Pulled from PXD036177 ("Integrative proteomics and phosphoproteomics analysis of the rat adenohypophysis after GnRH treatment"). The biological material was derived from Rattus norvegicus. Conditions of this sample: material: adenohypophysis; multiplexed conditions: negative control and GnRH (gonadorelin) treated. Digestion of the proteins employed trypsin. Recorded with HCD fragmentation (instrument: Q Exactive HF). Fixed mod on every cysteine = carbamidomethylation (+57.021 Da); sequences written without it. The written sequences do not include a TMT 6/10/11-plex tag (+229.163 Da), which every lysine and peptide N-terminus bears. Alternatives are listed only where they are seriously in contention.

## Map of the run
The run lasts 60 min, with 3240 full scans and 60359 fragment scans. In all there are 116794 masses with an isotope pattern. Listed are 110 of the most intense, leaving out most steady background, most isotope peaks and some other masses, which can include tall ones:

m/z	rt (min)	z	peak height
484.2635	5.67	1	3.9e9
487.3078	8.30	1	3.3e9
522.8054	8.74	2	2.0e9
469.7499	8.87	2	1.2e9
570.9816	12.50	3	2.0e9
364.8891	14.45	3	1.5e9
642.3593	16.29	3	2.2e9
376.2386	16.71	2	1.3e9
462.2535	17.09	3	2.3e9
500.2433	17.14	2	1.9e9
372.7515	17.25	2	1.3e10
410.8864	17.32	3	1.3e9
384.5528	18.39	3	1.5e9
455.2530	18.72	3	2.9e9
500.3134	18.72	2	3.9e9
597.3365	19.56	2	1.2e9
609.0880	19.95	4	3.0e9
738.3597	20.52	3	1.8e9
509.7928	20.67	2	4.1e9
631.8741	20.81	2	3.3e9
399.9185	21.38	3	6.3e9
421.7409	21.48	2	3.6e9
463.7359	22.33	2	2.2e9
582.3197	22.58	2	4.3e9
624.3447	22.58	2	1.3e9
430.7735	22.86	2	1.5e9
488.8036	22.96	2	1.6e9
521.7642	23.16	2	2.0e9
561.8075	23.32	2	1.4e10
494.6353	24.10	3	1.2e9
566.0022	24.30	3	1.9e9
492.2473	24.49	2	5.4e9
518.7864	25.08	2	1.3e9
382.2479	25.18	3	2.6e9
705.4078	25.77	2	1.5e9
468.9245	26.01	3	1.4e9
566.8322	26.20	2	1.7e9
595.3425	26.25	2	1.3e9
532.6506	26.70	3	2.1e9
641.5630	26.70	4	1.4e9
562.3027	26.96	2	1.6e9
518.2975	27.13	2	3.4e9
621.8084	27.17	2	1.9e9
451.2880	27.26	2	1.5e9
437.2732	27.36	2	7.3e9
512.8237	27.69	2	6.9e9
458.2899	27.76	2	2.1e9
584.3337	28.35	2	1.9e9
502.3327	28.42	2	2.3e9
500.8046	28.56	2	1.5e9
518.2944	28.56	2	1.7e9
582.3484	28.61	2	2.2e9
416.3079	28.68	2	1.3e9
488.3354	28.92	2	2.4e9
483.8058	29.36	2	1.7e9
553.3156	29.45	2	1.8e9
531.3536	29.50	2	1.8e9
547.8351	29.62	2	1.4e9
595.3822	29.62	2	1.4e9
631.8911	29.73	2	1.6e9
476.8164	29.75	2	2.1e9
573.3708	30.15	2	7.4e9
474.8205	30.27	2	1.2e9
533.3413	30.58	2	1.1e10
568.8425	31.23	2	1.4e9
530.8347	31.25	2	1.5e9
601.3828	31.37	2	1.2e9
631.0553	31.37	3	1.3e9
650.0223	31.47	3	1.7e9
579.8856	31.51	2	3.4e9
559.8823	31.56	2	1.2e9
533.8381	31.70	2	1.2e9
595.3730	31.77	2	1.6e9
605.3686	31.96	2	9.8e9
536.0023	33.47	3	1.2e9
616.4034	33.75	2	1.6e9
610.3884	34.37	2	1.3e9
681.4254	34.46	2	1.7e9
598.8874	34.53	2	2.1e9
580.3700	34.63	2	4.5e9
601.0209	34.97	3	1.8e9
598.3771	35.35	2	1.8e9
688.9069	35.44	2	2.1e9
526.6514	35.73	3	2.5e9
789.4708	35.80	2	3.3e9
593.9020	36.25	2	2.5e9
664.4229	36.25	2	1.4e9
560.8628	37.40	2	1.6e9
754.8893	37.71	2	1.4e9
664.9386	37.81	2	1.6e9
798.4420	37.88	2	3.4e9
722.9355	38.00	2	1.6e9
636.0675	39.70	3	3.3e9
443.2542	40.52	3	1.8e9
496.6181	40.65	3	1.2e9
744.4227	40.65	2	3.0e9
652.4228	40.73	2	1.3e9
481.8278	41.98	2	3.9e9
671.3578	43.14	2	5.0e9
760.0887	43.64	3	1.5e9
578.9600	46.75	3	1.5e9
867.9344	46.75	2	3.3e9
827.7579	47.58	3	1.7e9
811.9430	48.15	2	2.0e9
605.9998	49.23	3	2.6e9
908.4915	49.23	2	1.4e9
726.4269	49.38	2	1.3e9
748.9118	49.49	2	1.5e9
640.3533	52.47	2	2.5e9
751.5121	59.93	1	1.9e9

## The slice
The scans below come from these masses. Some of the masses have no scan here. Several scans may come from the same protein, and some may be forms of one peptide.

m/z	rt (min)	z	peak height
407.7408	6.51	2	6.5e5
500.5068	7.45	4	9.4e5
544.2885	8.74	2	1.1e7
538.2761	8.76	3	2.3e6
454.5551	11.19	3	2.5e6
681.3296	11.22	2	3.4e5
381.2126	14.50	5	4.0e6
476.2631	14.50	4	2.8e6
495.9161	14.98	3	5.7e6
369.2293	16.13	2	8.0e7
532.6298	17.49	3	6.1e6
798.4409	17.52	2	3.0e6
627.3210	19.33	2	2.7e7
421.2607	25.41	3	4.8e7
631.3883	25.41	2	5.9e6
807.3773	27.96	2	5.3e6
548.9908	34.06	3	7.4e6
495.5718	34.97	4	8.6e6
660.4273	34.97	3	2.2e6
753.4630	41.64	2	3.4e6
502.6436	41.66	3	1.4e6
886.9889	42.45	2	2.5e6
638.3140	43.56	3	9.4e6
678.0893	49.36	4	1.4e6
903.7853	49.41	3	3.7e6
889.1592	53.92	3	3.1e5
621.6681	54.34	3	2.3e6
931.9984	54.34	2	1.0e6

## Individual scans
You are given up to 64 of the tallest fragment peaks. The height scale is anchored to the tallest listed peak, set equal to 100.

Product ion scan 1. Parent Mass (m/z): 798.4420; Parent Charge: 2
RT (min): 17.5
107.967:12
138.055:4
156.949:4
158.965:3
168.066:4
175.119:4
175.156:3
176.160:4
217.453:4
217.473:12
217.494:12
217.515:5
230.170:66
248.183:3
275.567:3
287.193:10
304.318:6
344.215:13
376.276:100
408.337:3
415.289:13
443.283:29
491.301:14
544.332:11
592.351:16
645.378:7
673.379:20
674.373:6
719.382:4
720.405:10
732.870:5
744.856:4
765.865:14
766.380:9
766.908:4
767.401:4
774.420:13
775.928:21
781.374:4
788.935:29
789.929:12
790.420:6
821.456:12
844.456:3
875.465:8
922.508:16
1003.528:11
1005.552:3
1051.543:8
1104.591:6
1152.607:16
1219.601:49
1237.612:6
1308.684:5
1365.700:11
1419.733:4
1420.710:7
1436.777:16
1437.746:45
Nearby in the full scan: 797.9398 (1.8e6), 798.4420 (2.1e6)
First choice: GGVTETTQTDK selected as M+1
Match confidence: 99%
Alternative assignments: n/a
Source protein: BAG family molecular chaperone regulator 3 (Bag3, A6IA08)
Assignments: 230.17 -> tag ion, 287.19 -> b1, 344.22 -> b2, 376.28 -> y1, 415.29 -> a3, 443.28 -> b3, 491.30 -> y2, 544.33 -> b4, 592.35 -> y3, 645.38 -> a5, 673.38 -> b5, 720.41 -> y4, 774.42 -> b6, 788.94 -> precursor-H2O²⁺, 821.46 -> y5, 875.47 -> b7, 922.51 -> y6, 1003.53 -> b8, 1051.54 -> y7, 1104.59 -> b9, 1152.61 -> y8, 1219.60 -> b10, 1308.68 -> y10

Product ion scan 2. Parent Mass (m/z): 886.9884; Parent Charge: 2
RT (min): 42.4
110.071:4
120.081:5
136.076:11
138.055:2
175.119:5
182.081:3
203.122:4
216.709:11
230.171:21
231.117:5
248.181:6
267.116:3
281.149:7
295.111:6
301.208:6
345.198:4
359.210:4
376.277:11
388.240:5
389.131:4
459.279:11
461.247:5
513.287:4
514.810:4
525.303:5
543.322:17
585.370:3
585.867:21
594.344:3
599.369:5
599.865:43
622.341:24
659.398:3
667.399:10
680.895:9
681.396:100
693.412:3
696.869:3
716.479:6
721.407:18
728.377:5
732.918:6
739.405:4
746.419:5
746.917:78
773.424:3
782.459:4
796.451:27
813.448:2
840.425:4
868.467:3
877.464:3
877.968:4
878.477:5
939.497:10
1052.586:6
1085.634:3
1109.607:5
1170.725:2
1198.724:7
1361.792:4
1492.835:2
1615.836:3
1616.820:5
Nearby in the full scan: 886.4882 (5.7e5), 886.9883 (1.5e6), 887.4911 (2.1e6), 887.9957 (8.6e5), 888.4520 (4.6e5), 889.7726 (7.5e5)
First choice: EKPSQGIYMVY
Match confidence: 99%
Alternative assignments: n/a
Source protein: PHD finger protein 6 (Phf6, A6KUK6)
Assignments: 136.08 -> Y immonium, 182.08 -> y1, 203.12 -> internal MV-CO, 230.17 -> tag ion, 231.12 -> internal MV, 267.12 -> internal YM-CO, 281.15 -> y2, 295.11 -> internal YM, 359.21 -> b1, 514.81 -> b5²⁺, 543.32 -> b6²⁺, 599.87 -> b7²⁺, 681.40 -> b8²⁺, 716.48 -> b2, 746.92 -> b9²⁺, 796.45 -> b10²⁺, 878.48 -> precursor-NH3²⁺, 1085.63 -> b6, 1170.73 -> a7, 1198.72 -> b7, 1361.79 -> b8, 1492.84 -> b9

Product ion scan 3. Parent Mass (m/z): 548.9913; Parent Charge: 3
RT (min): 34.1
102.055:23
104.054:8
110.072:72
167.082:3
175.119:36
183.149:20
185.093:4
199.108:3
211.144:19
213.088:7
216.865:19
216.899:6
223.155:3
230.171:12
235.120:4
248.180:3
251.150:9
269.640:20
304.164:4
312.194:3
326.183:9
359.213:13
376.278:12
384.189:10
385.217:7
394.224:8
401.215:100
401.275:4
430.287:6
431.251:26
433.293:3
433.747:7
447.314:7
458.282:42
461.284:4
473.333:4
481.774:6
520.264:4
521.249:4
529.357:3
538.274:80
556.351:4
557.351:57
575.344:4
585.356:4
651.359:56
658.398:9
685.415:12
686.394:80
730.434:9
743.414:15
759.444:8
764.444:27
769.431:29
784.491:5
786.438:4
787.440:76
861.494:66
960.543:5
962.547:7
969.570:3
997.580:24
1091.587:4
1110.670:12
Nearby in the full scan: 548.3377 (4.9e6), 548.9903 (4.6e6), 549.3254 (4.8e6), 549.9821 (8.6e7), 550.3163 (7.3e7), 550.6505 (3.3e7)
First choice: LSVSNMVHTAK
Match confidence: 65%
Alternative assignments: n/a
Source protein: Rab3 GTPase-activating protein catalytic subunit (Rab3gap1, F1LP59), if the peptide is right
Assignments: 104.05 -> M immonium, 110.07 -> H immonium, 230.17 -> tag ion, 376.28 -> y1, 430.29 -> b2, 447.31 -> y2, 529.36 -> b3, 685.42 -> y4, 730.43 -> b5, 784.49 -> y5, 960.54 -> b7
Likely interfering peptide: EVVETPLLHPER, 3+, precursor 549.98. Ions: 175.12 -> y1, 304.16 -> y2, 401.22 -> y3, 458.28 -> b2, 538.27 -> y4, 557.35 -> b3, 651.36 -> y5, 686.39 -> b4, 764.44 -> y6, 787.44 -> b5, 861.49 -> y7, 962.55 -> y8, 997.58 -> b7, 1091.59 -> y9, 1110.67 -> b8

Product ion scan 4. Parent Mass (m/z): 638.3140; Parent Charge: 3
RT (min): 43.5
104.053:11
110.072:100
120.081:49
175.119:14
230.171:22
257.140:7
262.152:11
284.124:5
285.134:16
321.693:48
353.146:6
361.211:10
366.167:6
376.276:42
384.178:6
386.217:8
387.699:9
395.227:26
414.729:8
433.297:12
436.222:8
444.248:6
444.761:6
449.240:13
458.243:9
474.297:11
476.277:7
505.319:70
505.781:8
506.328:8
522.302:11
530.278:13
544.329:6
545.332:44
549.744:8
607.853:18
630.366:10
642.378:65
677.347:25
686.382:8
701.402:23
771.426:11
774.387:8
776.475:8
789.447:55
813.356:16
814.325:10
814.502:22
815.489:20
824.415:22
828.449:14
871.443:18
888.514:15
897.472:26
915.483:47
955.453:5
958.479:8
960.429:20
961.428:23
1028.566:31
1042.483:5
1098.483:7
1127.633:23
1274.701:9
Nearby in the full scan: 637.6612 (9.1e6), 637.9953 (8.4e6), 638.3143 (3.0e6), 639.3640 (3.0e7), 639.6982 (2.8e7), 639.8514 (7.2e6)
First choice: NGEFFMSPHDFVTR
Match confidence: 99%
Alternative assignments: n/a
Source protein: Electrogenic aspartate/glutamate antiporter SLC25A13, mitochondrial (Slc25a13, F1LZW6)
Assignments: 104.05 -> M immonium, 110.07 -> H immonium, 120.08 -> F immonium, 175.12 -> y1, 230.17 -> tag ion, 387.70 -> y6²⁺, 436.22 -> y7²⁺, 522.30 -> y4, 530.28 -> b3, 677.35 -> b4, 774.39 -> y6, 824.42 -> b5, 871.44 -> y7, 955.45 -> b6, 958.48 -> y8, 1042.48 -> b7
Likely interfering peptide: EAISALHFCETFTR, 3+, precursor 637.66. Ions: 630.37 -> b4, 701.40 -> b5, 813.36 -> y6, 960.43 -> y7

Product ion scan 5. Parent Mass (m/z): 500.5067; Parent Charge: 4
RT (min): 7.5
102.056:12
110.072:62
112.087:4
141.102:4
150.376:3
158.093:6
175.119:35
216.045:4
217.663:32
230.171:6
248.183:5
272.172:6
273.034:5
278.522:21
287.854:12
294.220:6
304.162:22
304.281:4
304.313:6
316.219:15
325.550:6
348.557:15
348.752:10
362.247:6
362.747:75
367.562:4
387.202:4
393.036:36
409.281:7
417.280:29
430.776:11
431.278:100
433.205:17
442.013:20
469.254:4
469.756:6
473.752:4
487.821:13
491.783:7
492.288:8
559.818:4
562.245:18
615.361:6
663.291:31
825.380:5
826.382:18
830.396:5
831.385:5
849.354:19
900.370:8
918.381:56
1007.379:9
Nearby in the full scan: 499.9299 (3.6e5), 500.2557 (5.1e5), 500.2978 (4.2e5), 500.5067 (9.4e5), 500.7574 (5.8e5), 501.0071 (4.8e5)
First choice: unidentified

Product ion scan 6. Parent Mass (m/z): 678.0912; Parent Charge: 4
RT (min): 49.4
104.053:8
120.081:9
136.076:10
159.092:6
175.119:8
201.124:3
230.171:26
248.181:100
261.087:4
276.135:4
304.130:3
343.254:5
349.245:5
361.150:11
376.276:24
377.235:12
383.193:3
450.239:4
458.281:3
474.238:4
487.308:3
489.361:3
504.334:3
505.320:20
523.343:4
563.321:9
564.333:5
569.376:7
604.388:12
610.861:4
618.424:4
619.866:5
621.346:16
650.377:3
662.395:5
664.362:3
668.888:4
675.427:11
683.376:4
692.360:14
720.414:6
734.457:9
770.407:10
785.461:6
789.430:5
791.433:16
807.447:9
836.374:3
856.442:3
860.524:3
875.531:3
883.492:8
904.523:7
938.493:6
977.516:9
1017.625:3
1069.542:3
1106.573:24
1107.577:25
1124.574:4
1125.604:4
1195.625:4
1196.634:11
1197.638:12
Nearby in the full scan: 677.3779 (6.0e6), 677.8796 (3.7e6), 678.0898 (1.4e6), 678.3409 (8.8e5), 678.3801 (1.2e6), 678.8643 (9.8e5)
First choice: LDYVSMMCNEQAYSLAVEK
Match confidence: 99%
Alternative assignments: n/a
Source protein: NADH dehydrogenase [ubiquinone] iron-sulfur protein 2, mitochondrial (Ndufs2, Q641Y2)
Assignments: 104.05 -> M immonium, 136.08 -> Y immonium, 230.17 -> tag ion, 343.25 -> b1, 376.28 -> y1, 458.28 -> b2, 487.31 -> y2-H2O, 505.32 -> y2, 604.39 -> y3, 621.35 -> b3, 675.43 -> y4, 720.41 -> b4, 789.43 -> b5-H2O, 807.45 -> b5, 875.53 -> y6, 938.49 -> b6, 1069.54 -> b7

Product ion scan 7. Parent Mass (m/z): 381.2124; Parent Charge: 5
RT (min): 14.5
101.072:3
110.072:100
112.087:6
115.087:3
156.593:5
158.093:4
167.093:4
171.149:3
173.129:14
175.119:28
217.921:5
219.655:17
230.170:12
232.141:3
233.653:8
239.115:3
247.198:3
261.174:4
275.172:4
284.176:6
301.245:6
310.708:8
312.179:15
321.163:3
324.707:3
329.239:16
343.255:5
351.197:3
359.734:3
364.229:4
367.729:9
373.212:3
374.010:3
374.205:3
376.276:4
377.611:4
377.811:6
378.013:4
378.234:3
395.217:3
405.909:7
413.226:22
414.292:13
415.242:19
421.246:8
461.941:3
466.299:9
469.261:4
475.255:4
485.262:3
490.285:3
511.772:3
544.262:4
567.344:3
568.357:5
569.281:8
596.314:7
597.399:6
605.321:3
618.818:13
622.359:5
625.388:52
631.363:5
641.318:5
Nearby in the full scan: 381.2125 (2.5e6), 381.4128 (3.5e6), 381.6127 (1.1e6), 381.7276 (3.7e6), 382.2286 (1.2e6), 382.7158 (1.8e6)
First choice: VHTVVDRPQPMTHR
Match confidence: 99%
Alternative assignments: n/a
Source protein: BAG family molecular chaperone regulator 3 (Bag3, A6IA08)
Assignments: 101.07 -> Q immonium, 110.07 -> H immonium, 112.09 -> R-NH3 immonium, 156.59 -> y2²⁺, 158.09 -> y1-NH3, 175.12 -> y1, 230.17 -> tag ion, 233.65 -> b2²⁺, 239.12 -> internal HT, 275.17 -> b3-H2O²⁺, 284.18 -> b3²⁺, 301.25 -> a1, 312.18 -> y2, 321.16 -> y5²⁺, 324.71 -> b4-H2O²⁺, 329.24 -> b1, 377.61 -> precursor-H2O⁵⁺, 377.81 -> precursor-NH3⁵⁺, 378.01 -> precursor-NH3⁵⁺ iso1, 395.22 -> y3-H2O, 413.23 -> y3, 421.25 -> b9³⁺, 466.30 -> b2, 511.77 -> y8²⁺, 544.26 -> y4, 567.34 -> b3, 569.28 -> y9²⁺, 618.82 -> y10²⁺, 622.36 -> b9-H2O²⁺, 631.36 -> b9²⁺, 641.32 -> y5

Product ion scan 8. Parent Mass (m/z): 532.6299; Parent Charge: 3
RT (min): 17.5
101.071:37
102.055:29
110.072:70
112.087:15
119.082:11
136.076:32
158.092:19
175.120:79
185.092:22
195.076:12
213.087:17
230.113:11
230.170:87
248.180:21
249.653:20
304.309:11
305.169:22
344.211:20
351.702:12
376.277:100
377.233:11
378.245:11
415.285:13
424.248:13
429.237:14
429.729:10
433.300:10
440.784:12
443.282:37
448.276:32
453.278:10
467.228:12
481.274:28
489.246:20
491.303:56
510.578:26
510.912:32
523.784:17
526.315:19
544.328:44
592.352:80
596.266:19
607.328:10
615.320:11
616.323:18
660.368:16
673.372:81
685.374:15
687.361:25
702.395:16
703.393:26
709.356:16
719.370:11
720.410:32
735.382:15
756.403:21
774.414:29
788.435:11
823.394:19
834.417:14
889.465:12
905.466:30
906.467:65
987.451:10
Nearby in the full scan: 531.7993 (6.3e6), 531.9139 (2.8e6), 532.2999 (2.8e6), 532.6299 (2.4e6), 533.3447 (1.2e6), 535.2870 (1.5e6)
First choice: GGVTETTQTDK selected as M+1
Match confidence: 99%
Alternative assignments: n/a
Source protein: BAG family molecular chaperone regulator 3 (Bag3, A6IA08)
Assignments: 101.07 -> Q immonium, 102.06 -> E immonium, 230.17 -> tag ion, 344.21 -> b2, 351.70 -> y4-H2O²⁺, 376.28 -> y1, 415.29 -> a3, 443.28 -> b3, 491.30 -> y2, 526.32 -> b4-H2O, 544.33 -> b4, 592.35 -> y3, 673.37 -> b5, 702.40 -> y4-H2O, 703.39 -> y4-H2O iso1, 720.41 -> y4, 756.40 -> b6-H2O, 774.41 -> b6

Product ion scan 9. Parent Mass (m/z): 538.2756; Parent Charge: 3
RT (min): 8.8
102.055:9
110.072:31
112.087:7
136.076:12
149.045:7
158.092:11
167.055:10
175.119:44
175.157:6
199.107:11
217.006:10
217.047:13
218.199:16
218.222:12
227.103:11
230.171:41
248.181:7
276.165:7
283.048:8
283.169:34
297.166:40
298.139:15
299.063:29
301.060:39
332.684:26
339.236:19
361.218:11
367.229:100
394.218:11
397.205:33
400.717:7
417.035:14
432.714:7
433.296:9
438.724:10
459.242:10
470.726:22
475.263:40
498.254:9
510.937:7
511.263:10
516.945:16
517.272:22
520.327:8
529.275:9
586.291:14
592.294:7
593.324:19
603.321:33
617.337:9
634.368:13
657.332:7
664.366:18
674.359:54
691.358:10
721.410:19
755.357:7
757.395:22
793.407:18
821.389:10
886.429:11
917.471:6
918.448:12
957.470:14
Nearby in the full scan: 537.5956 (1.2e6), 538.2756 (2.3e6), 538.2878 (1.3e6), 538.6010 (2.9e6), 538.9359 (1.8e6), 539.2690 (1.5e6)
First choice: SM[+15.9949]QYHSNSGK
Match confidence: 90%
Alternative assignments: n/a
Source protein: D-aminoacyl-tRNA deacylase 2 (Dtd2, A6HBI1)
Assignments: 110.07 -> H immonium, 136.08 -> Y immonium, 230.17 -> tag ion, 433.30 -> y2, 511.26 -> y7²⁺, 516.95 -> precursor-CH4SO³⁺, 520.33 -> y3, 592.29 -> b3, 617.34 -> y4-NH3, 634.37 -> y4, 691.36 -> b4-CH4SO, 755.36 -> b4
Likely interfering peptide: HPEAEM[+15.9949]AQNSVR, 3+, precursor 538.60. Ions: 175.12 -> y1, 361.22 -> y3, 475.26 -> y4, 593.32 -> b3, 603.32 -> y5, 674.36 -> y6, 793.41 -> b5, 821.39 -> y7

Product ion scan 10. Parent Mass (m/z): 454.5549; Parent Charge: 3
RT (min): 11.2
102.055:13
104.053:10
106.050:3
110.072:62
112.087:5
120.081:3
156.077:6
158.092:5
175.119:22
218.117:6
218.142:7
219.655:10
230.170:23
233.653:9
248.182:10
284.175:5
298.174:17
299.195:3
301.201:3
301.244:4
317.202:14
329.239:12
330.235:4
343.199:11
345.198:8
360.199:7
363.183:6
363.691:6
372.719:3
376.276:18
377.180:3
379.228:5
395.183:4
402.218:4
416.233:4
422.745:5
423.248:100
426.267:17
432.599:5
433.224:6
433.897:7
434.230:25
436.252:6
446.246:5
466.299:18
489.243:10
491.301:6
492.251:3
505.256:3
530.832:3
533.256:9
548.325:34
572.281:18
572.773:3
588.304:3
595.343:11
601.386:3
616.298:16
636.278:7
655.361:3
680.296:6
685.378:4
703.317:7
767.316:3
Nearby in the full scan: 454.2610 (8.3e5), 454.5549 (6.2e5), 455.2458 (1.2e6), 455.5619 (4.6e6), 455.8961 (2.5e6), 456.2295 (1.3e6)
First choice: VHEMM[+15.9949]EANR
Match confidence: 98%
Alternative assignments: n/a
Source protein: Plexin-B2 (Plxnb2, A6K7K6)
Assignments: 102.06 -> E immonium, 104.05 -> M immonium, 110.07 -> H immonium, 112.09 -> R-NH3 immonium, 158.09 -> y1-NH3, 175.12 -> y1, 230.17 -> tag ion, 233.65 -> b2²⁺, 298.17 -> b3²⁺, 301.24 -> a1, 329.24 -> b1, 360.20 -> y3, 363.69 -> b4²⁺, 433.22 -> precursor-CH4SO³⁺, 466.30 -> b2, 489.24 -> y4, 572.28 -> y5-CH4SO, 595.34 -> b3, 636.28 -> y5, 703.32 -> y6-CH4SO, 767.32 -> y6

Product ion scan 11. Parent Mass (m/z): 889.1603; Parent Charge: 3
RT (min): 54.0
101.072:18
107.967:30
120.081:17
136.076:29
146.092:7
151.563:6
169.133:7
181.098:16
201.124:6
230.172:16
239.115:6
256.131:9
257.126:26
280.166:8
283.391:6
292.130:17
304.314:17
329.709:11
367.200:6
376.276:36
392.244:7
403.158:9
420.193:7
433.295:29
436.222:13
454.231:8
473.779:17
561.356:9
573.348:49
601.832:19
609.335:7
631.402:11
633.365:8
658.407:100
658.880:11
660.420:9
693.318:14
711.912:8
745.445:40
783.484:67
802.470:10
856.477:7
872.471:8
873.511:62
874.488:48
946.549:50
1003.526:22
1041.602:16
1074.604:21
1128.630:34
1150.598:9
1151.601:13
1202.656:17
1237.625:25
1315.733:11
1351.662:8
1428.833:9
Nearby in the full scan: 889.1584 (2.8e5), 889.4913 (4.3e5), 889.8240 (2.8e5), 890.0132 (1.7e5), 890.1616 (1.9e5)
First choice: TLEPLYQQLLSFEESPQGK
Match confidence: 99%
Alternative assignments: n/a
Source protein: Regulating synaptic membrane exocytosis protein 2 (Rims2, Q9JIS1)
Assignments: 101.07 -> Q immonium, 120.08 -> F immonium, 136.08 -> Y immonium, 201.12 -> internal LS, 230.17 -> tag ion, 257.13 -> internal QQ, 292.13 -> internal YQ, 329.71 -> y4²⁺, 376.28 -> y1, 433.30 -> y2, 561.36 -> y3, 573.35 -> b3, 658.41 -> y4, 745.45 -> y5, 783.48 -> b5, 856.48 -> y6-H2O, 874.49 -> y6, 946.55 -> b6, 1003.53 -> y7, 1074.60 -> b7, 1150.60 -> y8, 1151.60 -> y8 iso1, 1202.66 -> b8, 1237.63 -> y9, 1315.73 -> b9, 1428.83 -> b10

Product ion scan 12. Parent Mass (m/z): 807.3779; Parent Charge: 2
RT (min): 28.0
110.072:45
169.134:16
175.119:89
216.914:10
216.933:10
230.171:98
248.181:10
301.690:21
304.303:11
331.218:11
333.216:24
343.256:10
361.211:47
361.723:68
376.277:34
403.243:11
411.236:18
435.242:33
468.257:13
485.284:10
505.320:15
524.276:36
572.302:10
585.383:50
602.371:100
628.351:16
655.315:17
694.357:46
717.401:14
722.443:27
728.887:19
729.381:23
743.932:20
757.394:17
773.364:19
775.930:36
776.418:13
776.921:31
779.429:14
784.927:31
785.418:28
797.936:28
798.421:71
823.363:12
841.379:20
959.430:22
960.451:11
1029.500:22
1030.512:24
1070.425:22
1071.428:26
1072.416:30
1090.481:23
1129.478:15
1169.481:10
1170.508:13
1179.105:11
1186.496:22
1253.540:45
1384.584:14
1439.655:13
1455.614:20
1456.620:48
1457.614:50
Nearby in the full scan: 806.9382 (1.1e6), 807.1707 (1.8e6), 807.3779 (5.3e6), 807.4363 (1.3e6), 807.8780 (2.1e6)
First choice: MYMGECQGPGVR
Match confidence: 99%
Alternative assignments: n/a
Source protein: Rab3 GTPase-activating protein catalytic subunit (Rab3gap1, F1LP59)
Assignments: 175.12 -> y1, 230.17 -> tag ion, 333.22 -> a1, 361.21 -> b1, 411.24 -> y4-NH3, 468.26 -> y5-NH3, 485.28 -> y5, 524.28 -> b2, 655.32 -> b3, 773.36 -> y7, 823.36 -> b5-H2O, 841.38 -> b5, 959.43 -> y9, 1090.48 -> y10, 1129.48 -> b7, 1186.50 -> b8, 1253.54 -> y11

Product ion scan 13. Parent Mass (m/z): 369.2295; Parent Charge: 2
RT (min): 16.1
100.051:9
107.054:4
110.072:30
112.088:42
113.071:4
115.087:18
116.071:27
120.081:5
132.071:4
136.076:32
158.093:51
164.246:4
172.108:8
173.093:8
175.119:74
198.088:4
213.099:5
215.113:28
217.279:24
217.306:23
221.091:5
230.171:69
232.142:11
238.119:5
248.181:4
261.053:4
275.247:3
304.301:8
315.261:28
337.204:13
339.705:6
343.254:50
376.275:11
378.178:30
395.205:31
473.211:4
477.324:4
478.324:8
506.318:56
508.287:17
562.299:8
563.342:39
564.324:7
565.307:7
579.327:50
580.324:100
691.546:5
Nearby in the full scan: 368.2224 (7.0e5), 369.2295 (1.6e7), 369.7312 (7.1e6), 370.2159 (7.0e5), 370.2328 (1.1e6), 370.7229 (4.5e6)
First choice: no peptide assigned

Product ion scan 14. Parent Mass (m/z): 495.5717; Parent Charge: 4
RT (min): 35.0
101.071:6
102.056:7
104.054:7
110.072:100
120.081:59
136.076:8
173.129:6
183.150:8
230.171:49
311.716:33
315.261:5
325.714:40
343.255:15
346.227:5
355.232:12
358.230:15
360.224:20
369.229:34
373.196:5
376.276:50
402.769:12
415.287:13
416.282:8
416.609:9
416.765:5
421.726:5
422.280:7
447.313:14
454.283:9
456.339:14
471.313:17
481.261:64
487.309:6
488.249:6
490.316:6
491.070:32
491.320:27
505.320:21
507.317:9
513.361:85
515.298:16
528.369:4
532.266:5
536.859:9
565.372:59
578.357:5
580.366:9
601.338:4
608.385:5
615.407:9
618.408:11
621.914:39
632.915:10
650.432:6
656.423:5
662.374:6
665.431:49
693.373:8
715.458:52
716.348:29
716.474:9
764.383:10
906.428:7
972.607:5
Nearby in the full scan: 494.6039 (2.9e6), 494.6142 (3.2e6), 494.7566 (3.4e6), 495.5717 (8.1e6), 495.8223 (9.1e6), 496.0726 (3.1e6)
First choice: LIGHSLGKPLEK
Match confidence: 99%
Alternative assignments: n/a
Source protein: Rab3 GTPase-activating protein catalytic subunit (Rab3gap1, F1LP59)
Assignments: 102.06 -> E immonium, 110.07 -> H immonium, 230.17 -> tag ion, 315.26 -> a1, 325.71 -> b4²⁺, 343.26 -> b1, 358.23 -> y4²⁺, 360.22 -> b5-H2O²⁺, 369.23 -> b5²⁺, 376.28 -> y1, 415.29 -> internal GK, 416.77 -> b6-H2O²⁺, 422.28 -> b8³⁺, 454.28 -> b7²⁺, 456.34 -> b2, 487.31 -> y2-H2O, 491.07 -> precursor-H2O⁴⁺, 491.32 -> precursor-NH3⁴⁺, 505.32 -> y2, 513.36 -> b3, 528.37 -> internal LGK, 536.86 -> y5²⁺, 565.37 -> y6²⁺, 615.41 -> internal SLGK, 618.41 -> y3, 621.91 -> y7²⁺, 632.92 -> b8²⁺, 656.42 -> y8-H2O²⁺, 665.43 -> y8²⁺, 715.46 -> y4

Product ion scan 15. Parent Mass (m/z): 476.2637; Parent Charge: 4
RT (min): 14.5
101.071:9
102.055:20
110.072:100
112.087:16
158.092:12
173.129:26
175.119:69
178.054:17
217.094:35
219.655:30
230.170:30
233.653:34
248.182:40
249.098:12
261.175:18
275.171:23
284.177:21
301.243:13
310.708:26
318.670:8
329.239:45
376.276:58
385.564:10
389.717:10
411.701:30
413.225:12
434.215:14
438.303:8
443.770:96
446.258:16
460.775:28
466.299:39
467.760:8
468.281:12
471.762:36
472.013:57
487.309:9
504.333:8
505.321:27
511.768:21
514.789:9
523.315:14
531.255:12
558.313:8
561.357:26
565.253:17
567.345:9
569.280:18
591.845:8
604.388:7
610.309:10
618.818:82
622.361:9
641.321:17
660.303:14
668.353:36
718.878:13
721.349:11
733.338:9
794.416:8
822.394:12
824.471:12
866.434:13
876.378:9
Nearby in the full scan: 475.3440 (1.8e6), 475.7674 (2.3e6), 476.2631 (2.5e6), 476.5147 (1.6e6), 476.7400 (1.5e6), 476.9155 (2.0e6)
The same neutral mass as scan 7, in a different charge state and at about the same time. Shared peaks include that scan's b3, b3²⁺, y1, y3, y5, y8²⁺, y9²⁺ and y10²⁺.
First choice: VHTVVDRPQPMTHR
Match confidence: 99%
Alternative assignments: n/a
Source protein: BAG family molecular chaperone regulator 3 (Bag3, A6IA08)
Assignments: 101.07 -> Q immonium, 110.07 -> H immonium, 112.09 -> R-NH3 immonium, 158.09 -> y1-NH3, 175.12 -> y1, 230.17 -> tag ion, 233.65 -> b2²⁺, 275.17 -> b3-H2O²⁺, 284.18 -> b3²⁺, 301.24 -> a1, 329.24 -> b1, 413.23 -> y3, 438.30 -> a2, 466.30 -> b2, 471.76 -> precursor-H2O⁴⁺, 472.01 -> precursor-NH3⁴⁺, 511.77 -> y8²⁺, 567.35 -> b3, 569.28 -> y9²⁺, 610.31 -> y10-NH3²⁺, 618.82 -> y10²⁺, 622.36 -> b9-H2O²⁺, 641.32 -> y5, 668.35 -> y11²⁺, 718.88 -> y12²⁺, 866.43 -> y7

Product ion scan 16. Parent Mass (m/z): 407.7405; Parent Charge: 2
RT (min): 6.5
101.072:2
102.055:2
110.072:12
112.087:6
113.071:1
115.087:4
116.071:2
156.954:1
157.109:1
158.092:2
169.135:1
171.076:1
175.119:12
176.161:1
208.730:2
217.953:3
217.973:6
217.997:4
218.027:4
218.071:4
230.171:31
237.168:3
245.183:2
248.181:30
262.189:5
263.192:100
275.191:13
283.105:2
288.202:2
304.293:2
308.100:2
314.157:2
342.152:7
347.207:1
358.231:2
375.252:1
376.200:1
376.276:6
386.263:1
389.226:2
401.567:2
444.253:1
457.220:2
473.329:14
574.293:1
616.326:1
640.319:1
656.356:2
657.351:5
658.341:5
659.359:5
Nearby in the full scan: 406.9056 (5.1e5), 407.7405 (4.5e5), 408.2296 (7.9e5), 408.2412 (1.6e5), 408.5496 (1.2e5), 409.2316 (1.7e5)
First choice: no peptide assigned

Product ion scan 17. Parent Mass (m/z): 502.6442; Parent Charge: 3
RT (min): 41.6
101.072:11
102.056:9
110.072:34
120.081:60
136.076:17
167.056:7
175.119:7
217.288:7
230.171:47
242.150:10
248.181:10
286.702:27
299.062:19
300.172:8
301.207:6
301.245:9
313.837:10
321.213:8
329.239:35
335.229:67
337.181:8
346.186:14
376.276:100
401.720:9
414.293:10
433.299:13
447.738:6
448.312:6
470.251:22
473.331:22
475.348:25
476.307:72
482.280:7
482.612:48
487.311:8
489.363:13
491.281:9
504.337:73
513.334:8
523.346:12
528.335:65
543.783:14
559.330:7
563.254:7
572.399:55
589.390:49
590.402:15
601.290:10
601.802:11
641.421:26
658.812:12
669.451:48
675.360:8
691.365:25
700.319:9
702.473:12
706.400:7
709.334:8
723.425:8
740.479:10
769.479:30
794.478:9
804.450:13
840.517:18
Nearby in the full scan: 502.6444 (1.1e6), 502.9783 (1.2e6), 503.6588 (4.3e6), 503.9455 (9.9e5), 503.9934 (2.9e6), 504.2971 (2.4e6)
First choice: M[+15.9949]VNTLLNVK
Match confidence: 95%
Alternative assignments: n/a
Source protein: D-aminoacyl-tRNA deacylase 2 (Dtd2, A6HBI1)
Assignments: 230.17 -> tag ion, 376.28 -> y1, 475.35 -> y2, 589.39 -> y3, 691.37 -> b4, 702.47 -> y4, 804.45 -> b5

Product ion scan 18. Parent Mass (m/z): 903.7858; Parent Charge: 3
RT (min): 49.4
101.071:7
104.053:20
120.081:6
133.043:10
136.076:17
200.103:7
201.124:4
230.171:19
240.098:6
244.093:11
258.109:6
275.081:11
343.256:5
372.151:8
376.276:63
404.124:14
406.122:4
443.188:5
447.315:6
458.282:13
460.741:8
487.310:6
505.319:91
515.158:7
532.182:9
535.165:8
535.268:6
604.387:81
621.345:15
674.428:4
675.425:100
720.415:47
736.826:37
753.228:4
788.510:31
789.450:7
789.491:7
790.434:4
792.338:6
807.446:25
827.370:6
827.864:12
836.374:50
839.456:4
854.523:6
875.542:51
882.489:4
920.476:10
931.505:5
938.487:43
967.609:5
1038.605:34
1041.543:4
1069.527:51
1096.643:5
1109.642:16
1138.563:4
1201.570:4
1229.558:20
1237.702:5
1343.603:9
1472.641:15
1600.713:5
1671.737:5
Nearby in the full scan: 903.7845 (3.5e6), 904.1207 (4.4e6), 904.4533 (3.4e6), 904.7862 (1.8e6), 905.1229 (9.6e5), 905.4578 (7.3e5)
Same neutral mass as scan 6, at another charge and at about the same time. Shared peaks include scan 6's b5, b6, b7, y1, y2, y3, y4 and y6.
First choice: LDYVSMMCNEQAYSLAVEK
Match confidence: 99%
Alternative assignments: n/a
Source protein: NADH dehydrogenase [ubiquinone] iron-sulfur protein 2, mitochondrial (Ndufs2, Q641Y2)
Assignments: 101.07 -> Q immonium, 104.05 -> M immonium, 133.04 -> C(cam) immonium, 136.08 -> Y immonium, 200.10 -> internal QA, 201.12 -> internal SL, 230.17 -> tag ion, 240.10 -> internal EQ-H2O, 244.09 -> internal NE, 258.11 -> internal EQ, 275.08 -> internal CN, 343.26 -> b1, 372.15 -> internal NEQ, 376.28 -> y1, 404.12 -> internal CNE, 406.12 -> internal MCN, 443.19 -> internal NEQA, 458.28 -> b2, 487.31 -> y2-H2O, 505.32 -> y2, 532.18 -> internal CNEQ, 535.17 -> internal MCNE, 604.39 -> y3, 621.35 -> b3, 675.43 -> y4, 720.42 -> b4, 788.51 -> y5, 807.45 -> b5, 875.54 -> y6, 920.48 -> b6-H2O, 938.49 -> b6, 1038.61 -> y7, 1069.53 -> b7, 1109.64 -> y8, 1201.57 -> a8, 1229.56 -> b8, 1237.70 -> y9, 1343.60 -> b9, 1472.64 -> b10, 1600.71 -> b11, 1671.74 -> b12

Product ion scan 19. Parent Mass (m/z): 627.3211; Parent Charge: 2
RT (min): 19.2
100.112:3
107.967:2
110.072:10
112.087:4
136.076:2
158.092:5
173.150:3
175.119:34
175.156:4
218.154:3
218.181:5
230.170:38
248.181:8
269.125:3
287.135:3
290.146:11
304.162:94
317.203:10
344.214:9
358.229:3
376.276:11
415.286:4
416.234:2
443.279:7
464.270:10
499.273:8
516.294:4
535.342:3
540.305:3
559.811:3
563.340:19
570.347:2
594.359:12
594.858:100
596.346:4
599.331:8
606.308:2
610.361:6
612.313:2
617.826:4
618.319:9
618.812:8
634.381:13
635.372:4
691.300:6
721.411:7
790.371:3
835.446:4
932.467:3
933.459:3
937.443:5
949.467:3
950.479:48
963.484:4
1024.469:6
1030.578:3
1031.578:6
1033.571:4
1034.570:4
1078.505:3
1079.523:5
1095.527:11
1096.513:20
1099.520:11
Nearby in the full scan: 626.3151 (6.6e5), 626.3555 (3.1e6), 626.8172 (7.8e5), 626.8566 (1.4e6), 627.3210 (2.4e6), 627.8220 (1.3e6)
First choice: SFVASNDER
Match confidence: 99%
Alternative assignments: n/a
Source protein: Plexin-B2 (Plxnb2, A6K7K6)
Assignments: 112.09 -> R-NH3 immonium, 158.09 -> y1-NH3, 175.12 -> y1, 230.17 -> tag ion, 287.14 -> y2-NH3, 304.16 -> y2, 317.20 -> b1, 464.27 -> b2, 535.34 -> a3, 563.34 -> b3, 618.32 -> precursor-H2O²⁺, 618.81 -> precursor-NH3²⁺, 634.38 -> b4, 691.30 -> y6, 721.41 -> b5, 790.37 -> y7, 835.45 -> b6, 932.47 -> b7-H2O, 933.46 -> b7-NH3, 937.44 -> y8, 950.48 -> b7, 1079.52 -> b8

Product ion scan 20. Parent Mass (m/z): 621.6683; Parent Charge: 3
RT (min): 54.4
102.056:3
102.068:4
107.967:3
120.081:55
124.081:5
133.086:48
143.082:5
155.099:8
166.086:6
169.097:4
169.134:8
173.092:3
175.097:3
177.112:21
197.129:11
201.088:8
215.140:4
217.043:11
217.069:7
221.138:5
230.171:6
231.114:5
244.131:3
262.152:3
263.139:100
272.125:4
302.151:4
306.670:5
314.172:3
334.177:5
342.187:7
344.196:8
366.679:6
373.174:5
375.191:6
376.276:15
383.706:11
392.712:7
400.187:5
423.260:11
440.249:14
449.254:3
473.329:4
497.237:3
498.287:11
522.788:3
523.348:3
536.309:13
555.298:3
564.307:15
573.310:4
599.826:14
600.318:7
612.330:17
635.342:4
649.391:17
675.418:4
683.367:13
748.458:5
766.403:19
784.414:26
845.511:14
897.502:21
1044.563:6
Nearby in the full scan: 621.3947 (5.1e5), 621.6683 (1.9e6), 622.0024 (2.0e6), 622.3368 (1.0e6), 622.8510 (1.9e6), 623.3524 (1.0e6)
First choice: GPNNATLFTAAEIAPF
Match confidence: 99%
Alternative assignments: n/a
Source protein: Exportin-2 (Cse1l, A0ABK0L107)
Assignments: 102.06 -> E immonium, 120.08 -> F immonium, 143.08 -> internal AA, 166.09 -> y1, 169.10 -> internal AP, 173.09 -> internal AT, 197.13 -> internal TL-H2O, 201.09 -> internal AE, 215.14 -> internal TL, 230.17 -> tag ion, 244.13 -> internal TAA, 263.14 -> y2, 272.13 -> internal AAE, 314.17 -> internal AEI, 334.18 -> y3, 373.17 -> internal TAAE, 498.29 -> b3, 612.33 -> b4, 683.37 -> b5, 766.40 -> b6-H2O, 784.41 -> b6, 897.50 -> b7, 1044.56 -> b8

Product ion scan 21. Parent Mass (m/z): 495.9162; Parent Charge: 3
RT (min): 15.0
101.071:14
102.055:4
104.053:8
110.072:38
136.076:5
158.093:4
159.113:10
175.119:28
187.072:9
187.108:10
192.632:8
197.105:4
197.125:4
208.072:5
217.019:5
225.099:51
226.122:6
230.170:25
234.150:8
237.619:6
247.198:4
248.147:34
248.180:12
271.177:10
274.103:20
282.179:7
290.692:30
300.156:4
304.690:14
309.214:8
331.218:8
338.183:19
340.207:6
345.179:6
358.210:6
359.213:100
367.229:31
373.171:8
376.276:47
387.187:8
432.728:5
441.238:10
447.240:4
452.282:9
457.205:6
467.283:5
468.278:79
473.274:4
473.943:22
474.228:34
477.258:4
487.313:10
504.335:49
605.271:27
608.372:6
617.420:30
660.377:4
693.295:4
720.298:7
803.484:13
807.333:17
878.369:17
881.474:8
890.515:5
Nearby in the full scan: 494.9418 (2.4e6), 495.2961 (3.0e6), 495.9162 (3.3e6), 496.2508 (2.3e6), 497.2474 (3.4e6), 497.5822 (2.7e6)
First choice: HQIASDMPSDR
Match confidence: 99%
Alternative assignments: n/a
Source protein: Regulating synaptic membrane exocytosis protein 2 (Rims2, Q9JIS1)
Assignments: 101.07 -> Q immonium, 104.05 -> M immonium, 110.07 -> H immonium, 158.09 -> y1-NH3, 175.12 -> y1, 230.17 -> tag ion, 237.62 -> y4²⁺, 248.15 -> b2²⁺, 274.10 -> internal ASD, 304.69 -> b3²⁺, 340.21 -> b4²⁺, 367.23 -> b1, 387.19 -> internal IASD, 432.73 -> b6-NH3²⁺, 441.24 -> b6²⁺, 457.21 -> y4-NH3, 474.23 -> y4, 605.27 -> y5, 608.37 -> b3, 720.30 -> y6, 807.33 -> y7, 878.37 -> y8, 881.47 -> b6

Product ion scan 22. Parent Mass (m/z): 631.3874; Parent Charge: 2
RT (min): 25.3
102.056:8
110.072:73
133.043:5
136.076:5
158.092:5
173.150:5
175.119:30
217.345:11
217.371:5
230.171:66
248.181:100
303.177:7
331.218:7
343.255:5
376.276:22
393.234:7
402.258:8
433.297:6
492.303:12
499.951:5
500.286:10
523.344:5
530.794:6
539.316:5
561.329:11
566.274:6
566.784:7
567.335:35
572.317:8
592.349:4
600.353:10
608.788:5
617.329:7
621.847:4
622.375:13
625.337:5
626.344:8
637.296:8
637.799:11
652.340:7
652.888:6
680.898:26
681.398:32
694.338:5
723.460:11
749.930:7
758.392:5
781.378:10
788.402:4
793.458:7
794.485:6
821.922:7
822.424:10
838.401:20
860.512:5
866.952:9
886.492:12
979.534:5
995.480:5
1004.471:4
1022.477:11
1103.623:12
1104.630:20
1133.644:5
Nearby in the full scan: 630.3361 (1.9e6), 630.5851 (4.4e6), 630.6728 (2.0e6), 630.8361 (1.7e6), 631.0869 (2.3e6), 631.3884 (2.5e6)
First choice: TAHSLFK
Match confidence: 99%
Alternative assignments: n/a
Source protein: Exportin-2 (Cse1l, A0ABK0L107)
Assignments: 110.07 -> H immonium, 230.17 -> tag ion, 331.22 -> b1, 376.28 -> y1, 402.26 -> b2, 523.34 -> y2, 539.32 -> b3, 622.38 -> precursor-H2O²⁺, 626.34 -> b4, 723.46 -> y4, 860.51 -> y5, 886.49 -> b6

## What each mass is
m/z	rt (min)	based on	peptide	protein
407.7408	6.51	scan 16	no label	-
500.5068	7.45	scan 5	no label	-
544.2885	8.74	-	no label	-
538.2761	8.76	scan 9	SM[+15.9949]QYHSNSGK	Dtd2
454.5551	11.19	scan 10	VHEMM[+15.9949]EANR	Plxnb2
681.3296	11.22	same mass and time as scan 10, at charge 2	VHEMM[+15.9949]EANR	Plxnb2
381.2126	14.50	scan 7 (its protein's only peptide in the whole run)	VHTVVDRPQPMTHR	Bag3 (rests on one peptide)
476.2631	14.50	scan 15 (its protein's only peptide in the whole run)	VHTVVDRPQPMTHR	Bag3 (rests on one peptide)
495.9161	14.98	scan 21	HQIASDMPSDR	Rims2
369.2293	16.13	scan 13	no label	-
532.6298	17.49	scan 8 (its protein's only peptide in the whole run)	GGVTETTQTDK selected as M+1	Bag3 (rests on one peptide)
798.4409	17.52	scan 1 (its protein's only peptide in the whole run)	GGVTETTQTDK selected as M+1	Bag3 (rests on one peptide)
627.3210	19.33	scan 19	SFVASNDER	Plxnb2
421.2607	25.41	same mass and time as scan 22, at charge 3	TAHSLFK	Cse1l
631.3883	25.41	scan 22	TAHSLFK	Cse1l
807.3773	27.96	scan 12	MYMGECQGPGVR	Rab3gap1
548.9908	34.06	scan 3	LSVSNMVHTAK (uncertain)	Rab3gap1, if the peptide is right
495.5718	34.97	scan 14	LIGHSLGKPLEK	Rab3gap1
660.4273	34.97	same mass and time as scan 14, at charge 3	LIGHSLGKPLEK	Rab3gap1
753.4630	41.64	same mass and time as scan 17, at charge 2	M[+15.9949]VNTLLNVK	Dtd2
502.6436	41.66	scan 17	M[+15.9949]VNTLLNVK	Dtd2
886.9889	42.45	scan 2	EKPSQGIYMVY	Phf6
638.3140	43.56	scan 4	NGEFFMSPHDFVTR	Slc25a13
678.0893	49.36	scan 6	LDYVSMMCNEQAYSLAVEK	Ndufs2
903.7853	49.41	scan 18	LDYVSMMCNEQAYSLAVEK	Ndufs2
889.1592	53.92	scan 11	TLEPLYQQLLSFEESPQGK	Rims2
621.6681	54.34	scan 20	GPNNATLFTAAEIAPF	Cse1l
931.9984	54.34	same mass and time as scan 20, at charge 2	GPNNATLFTAAEIAPF	Cse1l

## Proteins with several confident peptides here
- Scans 1, 7, 8 and 15: 2 peptides of BAG family molecular chaperone regulator 3 (Bag3, A6IA08). These scans cover residues 142-152 and 298-311 of its 574 residues.
- Scans 9 and 17: 2 peptides of D-aminoacyl-tRNA deacylase 2 (Dtd2, A6HBI1). These scans cover residues 60-68 and 103-112 of its 168 residues.
- Scans 10 and 19: 2 peptides of Plexin-B2 (Plxnb2, A6K7K6). These scans cover residues 142-150 and 320-328 of its 1841 residues.
- Scans 11 and 21: 2 peptides of Regulating synaptic membrane exocytosis protein 2 (Rims2, Q9JIS1). These scans cover residues 223-233 and 1462-1480 of its 1555 residues.
- Scans 12 and 14: 2 peptides of Rab3 GTPase-activating protein catalytic subunit (Rab3gap1, F1LP59). These scans cover residues 65-76 and 202-213 of its 1014 residues. Scan 3 may belong here too.
- Scans 20 and 22: 2 peptides of Exportin-2 (Cse1l, A0ABK0L107). These scans cover residues 152-158 and 534-549 of its 978 residues.